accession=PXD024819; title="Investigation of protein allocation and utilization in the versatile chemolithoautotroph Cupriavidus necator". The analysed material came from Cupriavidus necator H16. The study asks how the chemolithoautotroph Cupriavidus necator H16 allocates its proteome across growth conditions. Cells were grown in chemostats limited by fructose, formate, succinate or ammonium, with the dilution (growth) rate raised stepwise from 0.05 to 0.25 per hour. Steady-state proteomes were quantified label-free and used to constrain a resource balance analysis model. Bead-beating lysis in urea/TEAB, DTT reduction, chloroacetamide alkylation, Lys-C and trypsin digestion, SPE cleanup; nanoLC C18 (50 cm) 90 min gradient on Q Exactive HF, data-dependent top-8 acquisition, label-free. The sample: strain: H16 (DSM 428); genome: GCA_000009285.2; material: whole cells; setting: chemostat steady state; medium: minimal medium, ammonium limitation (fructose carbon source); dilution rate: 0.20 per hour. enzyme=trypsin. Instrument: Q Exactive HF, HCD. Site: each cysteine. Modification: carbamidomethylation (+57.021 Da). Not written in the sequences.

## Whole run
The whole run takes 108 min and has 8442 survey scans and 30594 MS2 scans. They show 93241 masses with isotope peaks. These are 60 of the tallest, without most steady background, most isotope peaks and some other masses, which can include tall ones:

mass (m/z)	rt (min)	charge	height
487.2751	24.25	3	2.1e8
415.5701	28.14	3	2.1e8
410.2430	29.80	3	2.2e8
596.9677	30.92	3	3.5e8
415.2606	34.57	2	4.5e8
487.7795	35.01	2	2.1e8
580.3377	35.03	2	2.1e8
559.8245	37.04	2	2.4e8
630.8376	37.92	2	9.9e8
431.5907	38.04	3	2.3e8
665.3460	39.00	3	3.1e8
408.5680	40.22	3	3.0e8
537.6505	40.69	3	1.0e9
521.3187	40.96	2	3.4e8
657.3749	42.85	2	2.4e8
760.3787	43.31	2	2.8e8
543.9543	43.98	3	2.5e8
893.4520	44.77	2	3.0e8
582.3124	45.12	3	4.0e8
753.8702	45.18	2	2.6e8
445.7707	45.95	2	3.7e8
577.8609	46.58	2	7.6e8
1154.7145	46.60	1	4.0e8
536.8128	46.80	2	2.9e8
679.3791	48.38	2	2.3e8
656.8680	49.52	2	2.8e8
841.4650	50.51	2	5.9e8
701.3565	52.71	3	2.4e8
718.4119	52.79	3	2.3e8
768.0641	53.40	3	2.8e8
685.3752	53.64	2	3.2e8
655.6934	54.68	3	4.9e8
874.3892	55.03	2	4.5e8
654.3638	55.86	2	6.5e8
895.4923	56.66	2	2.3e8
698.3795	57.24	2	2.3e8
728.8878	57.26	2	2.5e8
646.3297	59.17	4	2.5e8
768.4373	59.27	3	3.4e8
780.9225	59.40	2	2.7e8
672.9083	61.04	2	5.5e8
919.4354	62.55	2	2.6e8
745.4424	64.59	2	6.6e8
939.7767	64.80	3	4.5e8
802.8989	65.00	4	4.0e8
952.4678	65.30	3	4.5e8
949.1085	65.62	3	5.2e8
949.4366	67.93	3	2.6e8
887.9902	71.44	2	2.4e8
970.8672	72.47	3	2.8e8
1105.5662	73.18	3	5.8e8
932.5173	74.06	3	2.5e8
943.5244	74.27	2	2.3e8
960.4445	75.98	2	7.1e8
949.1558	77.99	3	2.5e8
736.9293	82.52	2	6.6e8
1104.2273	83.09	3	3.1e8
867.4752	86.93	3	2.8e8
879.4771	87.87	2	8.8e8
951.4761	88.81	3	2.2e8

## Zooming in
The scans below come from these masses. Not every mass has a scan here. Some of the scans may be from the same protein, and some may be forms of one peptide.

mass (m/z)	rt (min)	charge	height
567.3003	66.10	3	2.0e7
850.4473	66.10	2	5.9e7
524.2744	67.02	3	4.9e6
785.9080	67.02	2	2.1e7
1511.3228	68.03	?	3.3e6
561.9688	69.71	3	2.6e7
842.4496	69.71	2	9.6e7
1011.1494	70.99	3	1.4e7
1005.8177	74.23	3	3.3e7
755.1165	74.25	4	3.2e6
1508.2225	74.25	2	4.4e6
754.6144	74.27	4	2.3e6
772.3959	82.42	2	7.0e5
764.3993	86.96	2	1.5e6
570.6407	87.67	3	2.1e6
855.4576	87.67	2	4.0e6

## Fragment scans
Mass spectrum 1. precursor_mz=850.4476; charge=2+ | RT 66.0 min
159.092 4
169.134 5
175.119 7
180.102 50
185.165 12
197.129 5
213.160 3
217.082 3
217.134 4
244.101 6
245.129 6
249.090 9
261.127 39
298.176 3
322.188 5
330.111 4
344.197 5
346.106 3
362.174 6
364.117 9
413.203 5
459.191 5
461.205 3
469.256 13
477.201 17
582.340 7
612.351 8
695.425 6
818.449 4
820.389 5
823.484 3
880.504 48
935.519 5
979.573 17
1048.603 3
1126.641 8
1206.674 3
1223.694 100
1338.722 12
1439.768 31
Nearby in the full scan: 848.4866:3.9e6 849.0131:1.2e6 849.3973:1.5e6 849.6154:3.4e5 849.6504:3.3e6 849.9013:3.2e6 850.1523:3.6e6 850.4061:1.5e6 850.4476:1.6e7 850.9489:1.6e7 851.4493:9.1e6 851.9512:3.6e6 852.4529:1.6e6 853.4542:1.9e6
Top hit: IM[Oxidation]TDPFVGQLIFFR
Estimated probability: 99%
Protein: Elongation factor G (fusA, Q0K611)
Peak assignments: 175.12 is y1; 197.13 is b2-64; 217.08 is int. TD; 217.13 is int. PF-28; 245.13 is int. PF; 249.09 is int. M[Oxidation]T; 261.13 is b2; 298.18 is b3-64; 322.19 is y2; 344.20 is int. PFV; 346.11 is int. M[Oxidation]TD-18; 362.17 is b3; 364.12 is int. M[Oxidation]TD; 413.20 is b4-64; 459.19 is b4-18; 461.21 is int. TDPF; 469.26 is y3; 477.20 is b4; 582.34 is y4; 612.35 is y10^2+; 695.43 is y5; 818.45 is precursor-64^2+; 820.39 is b7; 823.48 is y6; 880.50 is y7; 979.57 is y8; 1126.64 is y9; 1206.67 is y10-17; 1223.69 is y10; 1338.72 is y11; 1439.77 is y12

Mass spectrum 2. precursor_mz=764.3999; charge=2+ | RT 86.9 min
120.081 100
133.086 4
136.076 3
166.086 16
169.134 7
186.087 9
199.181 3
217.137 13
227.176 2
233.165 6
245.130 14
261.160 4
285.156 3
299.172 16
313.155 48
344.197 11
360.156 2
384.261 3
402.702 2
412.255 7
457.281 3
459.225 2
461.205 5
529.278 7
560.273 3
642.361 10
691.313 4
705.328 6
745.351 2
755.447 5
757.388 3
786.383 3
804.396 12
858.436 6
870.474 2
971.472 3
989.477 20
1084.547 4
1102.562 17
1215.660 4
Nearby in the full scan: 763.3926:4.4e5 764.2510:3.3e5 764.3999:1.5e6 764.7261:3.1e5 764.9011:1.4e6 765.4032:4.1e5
Top hit: IMTDPFVGQLIFF
Estimated probability: 99%
Protein: Elongation factor G (fusA, Q0K611)
Peak assignments: 120.08 is imm(F); 166.09 is y1; 186.09 is int. GQ; 199.18 is int. LI-28; 217.14 is a2; 227.18 is int. LI; 233.17 is int. IF-28; 245.13 is b2; 261.16 is int. IF; 285.16 is int. VGQ; 299.17 is int. GQL; 313.16 is y2; 344.20 is int. PFV; 360.16 is int. DPF; 412.26 is int. GQLI; 459.23 is int. DPFV; 461.21 is b4; 529.28 is int. PFVGQ; 642.36 is int. PFVGQL; 705.33 is b6; 786.38 is b7-18; 804.40 is b7; 971.47 is b9-18; 989.48 is b9; 1084.55 is b10-18; 1102.56 is b10

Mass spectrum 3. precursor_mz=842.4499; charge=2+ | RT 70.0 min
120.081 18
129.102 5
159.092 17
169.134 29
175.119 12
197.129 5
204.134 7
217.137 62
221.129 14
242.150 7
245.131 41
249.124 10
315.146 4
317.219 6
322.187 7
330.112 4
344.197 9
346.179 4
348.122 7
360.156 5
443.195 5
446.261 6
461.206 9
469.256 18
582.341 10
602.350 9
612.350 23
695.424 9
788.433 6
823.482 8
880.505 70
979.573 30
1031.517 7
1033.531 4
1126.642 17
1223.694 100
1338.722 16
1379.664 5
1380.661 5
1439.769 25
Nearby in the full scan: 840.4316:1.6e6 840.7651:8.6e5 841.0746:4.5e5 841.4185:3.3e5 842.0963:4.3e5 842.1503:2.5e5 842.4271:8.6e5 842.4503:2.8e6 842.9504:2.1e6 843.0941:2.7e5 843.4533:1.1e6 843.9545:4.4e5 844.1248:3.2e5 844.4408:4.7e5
Against scan 1, this peptide measures about 16.00 Da lighter. Recurring here: scan 1's y6, y7, y8, y9, y10, y10^2+, y11 and y12. Moved by the same mass: scan 1's b2 to 245.13, b3 to 346.18, b4 to 461.21.
Top hit: IMTDPFVGQLIFFR
Estimated probability: 99%
Protein: Elongation factor G (fusA, Q0K611)
Peak assignments: 120.08 is imm(F); 175.12 is y1; 217.14 is a2; 242.15 is int. QL; 245.13 is b2; 322.19 is y2; 330.11 is int. MTD-18; 344.20 is int. PFV; 346.18 is b3; 348.12 is int. MTD; 360.16 is int. DPF; 443.20 is b4-18; 461.21 is b4; 469.26 is y3; 582.34 is y4; 612.35 is y10^2+; 695.42 is y5; 823.48 is y6; 880.51 is y7; 979.57 is y8; 1126.64 is y9; 1223.69 is y10; 1338.72 is y11; 1439.77 is y12

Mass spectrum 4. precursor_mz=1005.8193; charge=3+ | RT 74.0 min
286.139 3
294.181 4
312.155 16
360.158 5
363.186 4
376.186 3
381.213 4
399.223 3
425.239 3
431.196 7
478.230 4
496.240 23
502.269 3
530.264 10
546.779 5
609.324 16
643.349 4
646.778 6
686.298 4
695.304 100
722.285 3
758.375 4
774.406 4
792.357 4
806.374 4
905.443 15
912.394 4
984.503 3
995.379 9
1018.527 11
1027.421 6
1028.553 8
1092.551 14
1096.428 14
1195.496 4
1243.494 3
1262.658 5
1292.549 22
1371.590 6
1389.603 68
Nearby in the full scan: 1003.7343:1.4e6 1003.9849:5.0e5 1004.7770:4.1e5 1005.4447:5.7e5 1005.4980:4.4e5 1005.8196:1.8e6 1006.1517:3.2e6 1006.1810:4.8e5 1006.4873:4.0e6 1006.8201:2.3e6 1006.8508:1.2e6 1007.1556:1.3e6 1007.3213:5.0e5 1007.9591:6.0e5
Top hit: MLDAVIDFLPSPVDIPPVTGTDEDDSEK
Estimated probability: 99%
Protein: Elongation factor G (fusA, Q0K611)
Peak assignments: 286.14 is int. DAV; 294.18 is int. PPV; 312.16 is int. PVD; 360.16 is b3; 363.19 is y3; 376.19 is int. IDF; 381.21 is int. PSPV; 399.22 is int. LDAV; 425.24 is int. PVDI; 431.20 is b4; 496.24 is int. PSPVD; 502.27 is a5; 530.26 is b5; 609.32 is int. PSPVDI; 643.35 is b6; 646.78 is y12^2+; 686.30 is y13-18^2+; 695.30 is y13^2+; 722.29 is y6; 758.38 is b7; 905.44 is b8; 995.38 is y9; 1018.53 is b9; 1096.43 is y10; 1195.50 is y11; 1292.55 is y12; 1371.59 is y13-18; 1389.60 is y13

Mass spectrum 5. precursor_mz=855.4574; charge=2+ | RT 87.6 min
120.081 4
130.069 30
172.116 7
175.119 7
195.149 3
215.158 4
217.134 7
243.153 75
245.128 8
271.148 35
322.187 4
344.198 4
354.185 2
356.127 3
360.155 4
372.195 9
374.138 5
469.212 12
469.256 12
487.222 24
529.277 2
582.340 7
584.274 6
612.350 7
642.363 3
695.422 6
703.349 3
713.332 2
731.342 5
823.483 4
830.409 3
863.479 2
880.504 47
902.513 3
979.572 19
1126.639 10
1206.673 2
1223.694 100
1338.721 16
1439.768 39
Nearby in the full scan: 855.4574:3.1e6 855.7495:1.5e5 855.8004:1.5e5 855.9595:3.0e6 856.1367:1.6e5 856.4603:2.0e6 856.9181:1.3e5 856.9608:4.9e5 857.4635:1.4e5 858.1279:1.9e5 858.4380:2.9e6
Relative to scan 3, the neutral mass is about 26.02 Da heavier. Recurring here: that scan's y6, y7, y8, y9, y10, y10^2+, y11 and y12. Shifted by that mass: that scan's b2 to 271.15, b3 to 372.20, b4 to 487.22.
Top hit: [Delta:H(2)C(2)]-IMTDPFVGQLIFFR
Estimated probability: 85%
Close rivals: something else (confidence 15%)
Protein: Elongation factor G (fusA, Q0K611)
Peak assignments: 120.08 is imm(F); 175.12 is y1; 217.13 is int. PF-28; 243.15 is a2; 245.13 is int. PF; 271.15 is b2; 322.19 is y2; 344.20 is a3; 354.19 is b3-18; 360.16 is int. DPF; 372.20 is b3; 469.21 is b4-18; 469.26 is y3; 487.22 is b4; 529.28 is int. PFVGQ; 582.34 is y4; 584.27 is b5; 612.35 is y10^2+; 642.36 is int. PFVGQL; 695.42 is y5; 703.35 is a6; 713.33 is b6-18; 731.34 is b6; 823.48 is y6; 830.41 is b7; 863.48 is y7-17; 880.50 is y7; 979.57 is y8; 1126.64 is y9; 1206.67 is y10-17; 1223.69 is y10; 1338.72 is y11; 1439.77 is y12

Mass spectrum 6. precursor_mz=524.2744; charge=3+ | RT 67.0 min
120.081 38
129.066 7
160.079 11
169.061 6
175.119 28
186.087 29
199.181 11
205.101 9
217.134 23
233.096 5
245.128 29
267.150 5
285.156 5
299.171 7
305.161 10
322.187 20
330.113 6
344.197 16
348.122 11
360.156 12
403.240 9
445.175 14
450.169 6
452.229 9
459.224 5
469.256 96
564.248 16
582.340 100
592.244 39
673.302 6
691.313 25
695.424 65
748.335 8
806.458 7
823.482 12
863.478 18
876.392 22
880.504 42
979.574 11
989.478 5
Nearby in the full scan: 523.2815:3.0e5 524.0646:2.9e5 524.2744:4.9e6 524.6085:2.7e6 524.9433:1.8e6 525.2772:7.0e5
Relative to scan 3, the neutral mass is about 113.08 Da lighter. Recurring here: scan 3's y1, y2, y3, y4, y5, y6, y7 and y8. Shifted by that mass: that scan's b3 to 233.10 (b2 here), b4 to 348.12 (b3 here).
Top hit: MTDPFVGQLIFFR
Estimated probability: 99%
Protein: Elongation factor G (fusA, Q0K611)
Peak assignments: 120.08 is imm(F); 175.12 is y1; 186.09 is int. GQ; 205.10 is a2; 217.13 is int. PF-28; 233.10 is b2; 245.13 is int. PF; 285.16 is int. VGQ; 299.17 is int. GQL; 305.16 is y2-17; 322.19 is y2; 330.11 is b3-18; 344.20 is int. PFV; 348.12 is b3; 360.16 is int. DPF; 445.18 is b4; 452.23 is y3-17; 459.22 is int. DPFV; 469.26 is y3; 564.25 is a5; 582.34 is y4; 592.24 is b5; 673.30 is b6-18; 691.31 is b6; 695.42 is y5; 748.34 is b7; 806.46 is y6-17; 823.48 is y6; 863.48 is y7-17; 876.39 is b8; 880.50 is y7; 979.57 is y8; 989.48 is b9

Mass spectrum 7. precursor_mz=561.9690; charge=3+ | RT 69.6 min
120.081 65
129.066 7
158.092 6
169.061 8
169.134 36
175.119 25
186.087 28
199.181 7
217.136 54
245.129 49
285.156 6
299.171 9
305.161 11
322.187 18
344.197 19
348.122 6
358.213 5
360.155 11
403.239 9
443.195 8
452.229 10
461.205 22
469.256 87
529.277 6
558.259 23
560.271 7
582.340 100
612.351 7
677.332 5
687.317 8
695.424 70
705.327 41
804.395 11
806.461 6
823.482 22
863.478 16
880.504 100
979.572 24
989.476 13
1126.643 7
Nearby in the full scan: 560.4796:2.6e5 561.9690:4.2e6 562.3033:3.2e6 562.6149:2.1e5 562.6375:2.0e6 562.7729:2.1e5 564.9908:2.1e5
The same neutral mass as scan 3, at another charge and at about the same time. Shared peaks include that scan's y3, y4, y5, y6, y7, y8, y9 and y10^2+.
Top hit: IMTDPFVGQLIFFR
Estimated probability: 99%
Protein: Elongation factor G (fusA, Q0K611)
Peak assignments: 120.08 is imm(F); 158.09 is y1-17; 175.12 is y1; 186.09 is int. GQ; 217.14 is a2; 245.13 is b2; 285.16 is int. VGQ; 299.17 is int. GQL; 305.16 is y2-17; 322.19 is y2; 344.20 is int. PFV; 348.12 is int. MTD; 360.16 is int. DPF; 443.20 is b4-18; 452.23 is y3-17; 461.21 is b4; 469.26 is y3; 529.28 is int. PFVGQ; 558.26 is b5; 582.34 is y4; 612.35 is y10^2+; 677.33 is a6; 687.32 is b6-18; 695.42 is y5; 705.33 is b6; 804.40 is b7; 806.46 is y6-17; 823.48 is y6; 863.48 is y7-17; 880.50 is y7; 979.57 is y8; 989.48 is b9; 1126.64 is y9

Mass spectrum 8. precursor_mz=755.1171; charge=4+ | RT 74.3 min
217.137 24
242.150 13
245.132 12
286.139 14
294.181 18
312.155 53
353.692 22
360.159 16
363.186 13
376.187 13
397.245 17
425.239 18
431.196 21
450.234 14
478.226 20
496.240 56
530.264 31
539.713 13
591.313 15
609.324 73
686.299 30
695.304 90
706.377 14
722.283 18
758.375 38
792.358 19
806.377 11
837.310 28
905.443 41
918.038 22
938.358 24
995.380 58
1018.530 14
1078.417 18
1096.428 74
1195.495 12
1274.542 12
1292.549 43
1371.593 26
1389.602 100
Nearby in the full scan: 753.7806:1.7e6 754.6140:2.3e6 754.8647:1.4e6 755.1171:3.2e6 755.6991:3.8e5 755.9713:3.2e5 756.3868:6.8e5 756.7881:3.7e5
Top hit: MLDAVIDFLPSPVDIPPVTGTDEDDSEK with an M+2 precursor
Estimated probability: 99%
Protein: Elongation factor G (fusA, Q0K611)
Peak assignments: 217.14 is a2; 245.13 is b2; 286.14 is int. DAV; 294.18 is int. PPV; 312.16 is int. PVD; 360.16 is b3; 363.19 is y3; 376.19 is int. IDF; 425.24 is int. PVDI; 431.20 is b4; 496.24 is int. PSPVD; 530.26 is b5; 539.71 is y10-18^2+; 609.32 is int. PSPVDI; 686.30 is y13-18^2+; 695.30 is y13^2+; 722.28 is y6; 758.38 is b7; 837.31 is y7; 905.44 is b8; 938.36 is y8; 995.38 is y9; 1018.53 is b9; 1078.42 is y10-18; 1096.43 is y10; 1195.50 is y11; 1274.54 is y12-18; 1292.55 is y12; 1371.59 is y13-18; 1389.60 is y13

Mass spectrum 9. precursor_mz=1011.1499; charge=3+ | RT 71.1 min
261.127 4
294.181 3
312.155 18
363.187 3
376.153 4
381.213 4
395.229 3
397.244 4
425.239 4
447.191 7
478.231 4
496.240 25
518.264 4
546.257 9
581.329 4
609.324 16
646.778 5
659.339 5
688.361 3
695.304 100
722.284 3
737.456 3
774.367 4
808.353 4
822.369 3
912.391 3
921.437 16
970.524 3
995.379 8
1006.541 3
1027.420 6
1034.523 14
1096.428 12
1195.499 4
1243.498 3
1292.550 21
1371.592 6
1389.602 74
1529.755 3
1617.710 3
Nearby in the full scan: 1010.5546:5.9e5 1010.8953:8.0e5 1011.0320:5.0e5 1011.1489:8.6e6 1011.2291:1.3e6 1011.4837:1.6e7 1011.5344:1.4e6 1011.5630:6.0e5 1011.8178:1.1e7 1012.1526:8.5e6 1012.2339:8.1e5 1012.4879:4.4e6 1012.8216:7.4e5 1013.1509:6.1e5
Compared with scan 4, this peptide measures about 15.99 Da heavier. Recurring here: scan 4's y6, y9, y10, y11, y12, y12^2+, y13 and y13^2+. Shifted by that mass: scan 4's b3 to 376.15, b4 to 447.19, b5 to 546.26, b6 to 659.34, b7 to 774.37.
Top hit: M[Oxidation]LDAVIDFLPSPVDIPPVTGTDEDDSEK
Estimated probability: 99%
Protein: Elongation factor G (fusA, Q0K611)
Peak assignments: 261.13 is b2; 294.18 is int. PPV; 312.16 is b3-64; 363.19 is y3; 376.15 is b3; 381.21 is int. PSPV; 395.23 is int. LPSP; 425.24 is int. PVDI; 447.19 is b4; 496.24 is int. PSPVD; 518.26 is a5; 546.26 is b5; 609.32 is int. PSPVDI; 646.78 is y12^2+; 659.34 is b6; 695.30 is y13^2+; 722.28 is y6; 774.37 is b7; 921.44 is b8; 970.52 is b9-64; 995.38 is y9; 1034.52 is b9; 1096.43 is y10; 1195.50 is y11; 1292.55 is y12; 1371.59 is y13-18; 1389.60 is y13; 1529.76 is b14; 1617.71 is y15

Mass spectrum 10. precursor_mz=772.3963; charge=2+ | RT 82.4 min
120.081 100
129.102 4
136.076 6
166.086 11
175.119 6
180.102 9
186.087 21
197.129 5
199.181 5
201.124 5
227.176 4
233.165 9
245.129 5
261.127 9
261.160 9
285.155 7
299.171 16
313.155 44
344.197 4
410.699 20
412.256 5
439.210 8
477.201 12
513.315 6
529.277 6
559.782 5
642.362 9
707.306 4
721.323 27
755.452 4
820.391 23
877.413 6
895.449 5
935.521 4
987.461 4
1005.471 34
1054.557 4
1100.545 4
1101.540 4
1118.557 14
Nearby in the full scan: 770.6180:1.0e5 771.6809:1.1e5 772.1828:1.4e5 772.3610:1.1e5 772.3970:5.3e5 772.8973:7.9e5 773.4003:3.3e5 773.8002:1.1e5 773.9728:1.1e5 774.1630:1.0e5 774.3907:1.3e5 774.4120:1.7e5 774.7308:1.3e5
Compared with scan 2, the neutral mass is about 15.99 Da heavier. Shared peaks include that scan's y1 and y2. Shifted by that mass: scan 2's b2 to 261.13, b4 to 477.20, b6 to 721.32, b7 to 820.39, b9 to 1005.47.
Top hit: IM[Oxidation]TDPFVGQLIFF
Estimated probability: 99%
Protein: Elongation factor G (fusA, Q0K611)
Peak assignments: 120.08 is imm(F); 166.09 is y1; 186.09 is int. GQ; 197.13 is b2-64; 199.18 is int. LI-28; 227.18 is int. LI; 233.17 is int. IF-28; 245.13 is int. PF; 261.13 is b2; 261.16 is int. IF; 285.16 is int. VGQ; 299.17 is int. GQL; 313.16 is y2; 344.20 is int. PFV; 412.26 is int. GQLI; 477.20 is b4; 529.28 is int. PFVGQ; 642.36 is int. PFVGQL; 721.32 is b6; 820.39 is b7; 877.41 is b8; 987.46 is b9-18; 1005.47 is b9; 1054.56 is b10-64; 1100.55 is b10-18; 1101.54 is b10-18 iso1; 1118.56 is b10

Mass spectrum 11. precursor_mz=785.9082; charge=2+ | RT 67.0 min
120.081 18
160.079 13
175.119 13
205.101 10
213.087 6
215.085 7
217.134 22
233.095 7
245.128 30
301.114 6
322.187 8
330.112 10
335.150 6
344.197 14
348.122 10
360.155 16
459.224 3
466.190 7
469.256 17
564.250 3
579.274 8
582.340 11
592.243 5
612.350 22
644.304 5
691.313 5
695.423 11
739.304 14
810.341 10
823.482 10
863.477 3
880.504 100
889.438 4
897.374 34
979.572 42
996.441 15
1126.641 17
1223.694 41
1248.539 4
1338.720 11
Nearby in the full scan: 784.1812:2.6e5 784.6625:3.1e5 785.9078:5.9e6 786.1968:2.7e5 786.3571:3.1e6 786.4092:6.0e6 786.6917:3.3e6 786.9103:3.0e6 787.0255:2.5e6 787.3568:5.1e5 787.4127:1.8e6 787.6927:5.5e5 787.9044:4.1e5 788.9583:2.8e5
Same neutral mass as scan 6, at another charge and at about the same time. The peaks in common include scan 6's y1, y2, y3, y4, y5, y6, y7 and y8.
Top hit: MTDPFVGQLIFFR
Estimated probability: 99%
Protein: Elongation factor G (fusA, Q0K611)
Peak assignments: 120.08 is imm(F); 175.12 is y1; 205.10 is a2; 213.09 is int. DP; 215.09 is b2-18; 217.13 is int. PF-28; 233.10 is b2; 245.13 is int. PF; 322.19 is y2; 330.11 is b3-18; 344.20 is int. PFV; 348.12 is b3; 360.16 is int. DPF; 459.22 is int. DPFV; 469.26 is y3; 564.25 is a5; 582.34 is y4; 592.24 is b5; 612.35 is y10^2+; 691.31 is b6; 695.42 is y5; 823.48 is y6; 863.48 is y7-17; 880.50 is y7; 979.57 is y8; 1126.64 is y9; 1223.69 is y10; 1338.72 is y11

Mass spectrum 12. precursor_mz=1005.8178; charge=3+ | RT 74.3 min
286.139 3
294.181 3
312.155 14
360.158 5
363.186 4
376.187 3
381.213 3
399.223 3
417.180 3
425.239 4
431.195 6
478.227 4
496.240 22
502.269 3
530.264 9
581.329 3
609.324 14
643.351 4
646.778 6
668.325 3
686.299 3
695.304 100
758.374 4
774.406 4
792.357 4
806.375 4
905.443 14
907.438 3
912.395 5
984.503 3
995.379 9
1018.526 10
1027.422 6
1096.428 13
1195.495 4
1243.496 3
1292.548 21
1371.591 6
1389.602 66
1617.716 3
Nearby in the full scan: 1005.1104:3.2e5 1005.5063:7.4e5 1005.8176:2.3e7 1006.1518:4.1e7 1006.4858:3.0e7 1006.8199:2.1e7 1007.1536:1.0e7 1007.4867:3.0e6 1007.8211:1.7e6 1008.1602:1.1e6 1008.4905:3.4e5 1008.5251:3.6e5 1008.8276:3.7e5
The same precursor as scan 4 and at about the same time. The peaks in common include scan 4's y3, y9, y10, y11, y12, y12^2+, y13 and y13^2+.
Top hit: MLDAVIDFLPSPVDIPPVTGTDEDDSEK
Estimated probability: 99%
Protein: Elongation factor G (fusA, Q0K611)
Peak assignments: 286.14 is int. DAV; 294.18 is int. PPV; 312.16 is int. PVD; 360.16 is b3; 363.19 is y3; 376.19 is int. IDF; 381.21 is int. PSPV; 399.22 is int. LDAV; 425.24 is int. PVDI; 431.20 is b4; 496.24 is int. PSPVD; 502.27 is a5; 530.26 is b5; 609.32 is int. PSPVDI; 643.35 is b6; 646.78 is y12^2+; 686.30 is y13-18^2+; 695.30 is y13^2+; 758.37 is b7; 905.44 is b8; 995.38 is y9; 1018.53 is b9; 1096.43 is y10; 1195.50 is y11; 1292.55 is y12; 1371.59 is y13-18; 1389.60 is y13; 1617.72 is y15

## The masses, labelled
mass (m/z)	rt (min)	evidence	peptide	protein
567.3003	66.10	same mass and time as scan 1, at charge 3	IM[Oxidation]TDPFVGQLIFFR	fusA
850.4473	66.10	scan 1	IM[Oxidation]TDPFVGQLIFFR	fusA
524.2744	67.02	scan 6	MTDPFVGQLIFFR	fusA
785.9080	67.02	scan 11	MTDPFVGQLIFFR	fusA
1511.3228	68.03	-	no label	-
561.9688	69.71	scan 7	IMTDPFVGQLIFFR	fusA
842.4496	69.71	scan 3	IMTDPFVGQLIFFR	fusA
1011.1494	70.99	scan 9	M[Oxidation]LDAVIDFLPSPVDIPPVTGTDEDDSEK	fusA
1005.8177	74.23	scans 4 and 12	MLDAVIDFLPSPVDIPPVTGTDEDDSEK	fusA
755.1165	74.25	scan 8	MLDAVIDFLPSPVDIPPVTGTDEDDSEK with an M+2 precursor	fusA
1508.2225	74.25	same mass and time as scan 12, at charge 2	MLDAVIDFLPSPVDIPPVTGTDEDDSEK	fusA
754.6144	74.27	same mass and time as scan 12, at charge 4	MLDAVIDFLPSPVDIPPVTGTDEDDSEK	fusA
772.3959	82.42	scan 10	IM[Oxidation]TDPFVGQLIFF	fusA
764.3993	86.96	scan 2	IMTDPFVGQLIFF	fusA
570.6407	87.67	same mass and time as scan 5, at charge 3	[Delta:H(2)C(2)]-IMTDPFVGQLIFFR	fusA
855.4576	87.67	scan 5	[Delta:H(2)C(2)]-IMTDPFVGQLIFFR	fusA

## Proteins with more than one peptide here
- Scans 1, 2, 3, 4, 5, 6, 7, 8, 9, 10, 11 and 12: 4 peptides of Elongation factor G (fusA, Q0K611). These scans cover residues 278-305 and 324-337 of its 702 residues.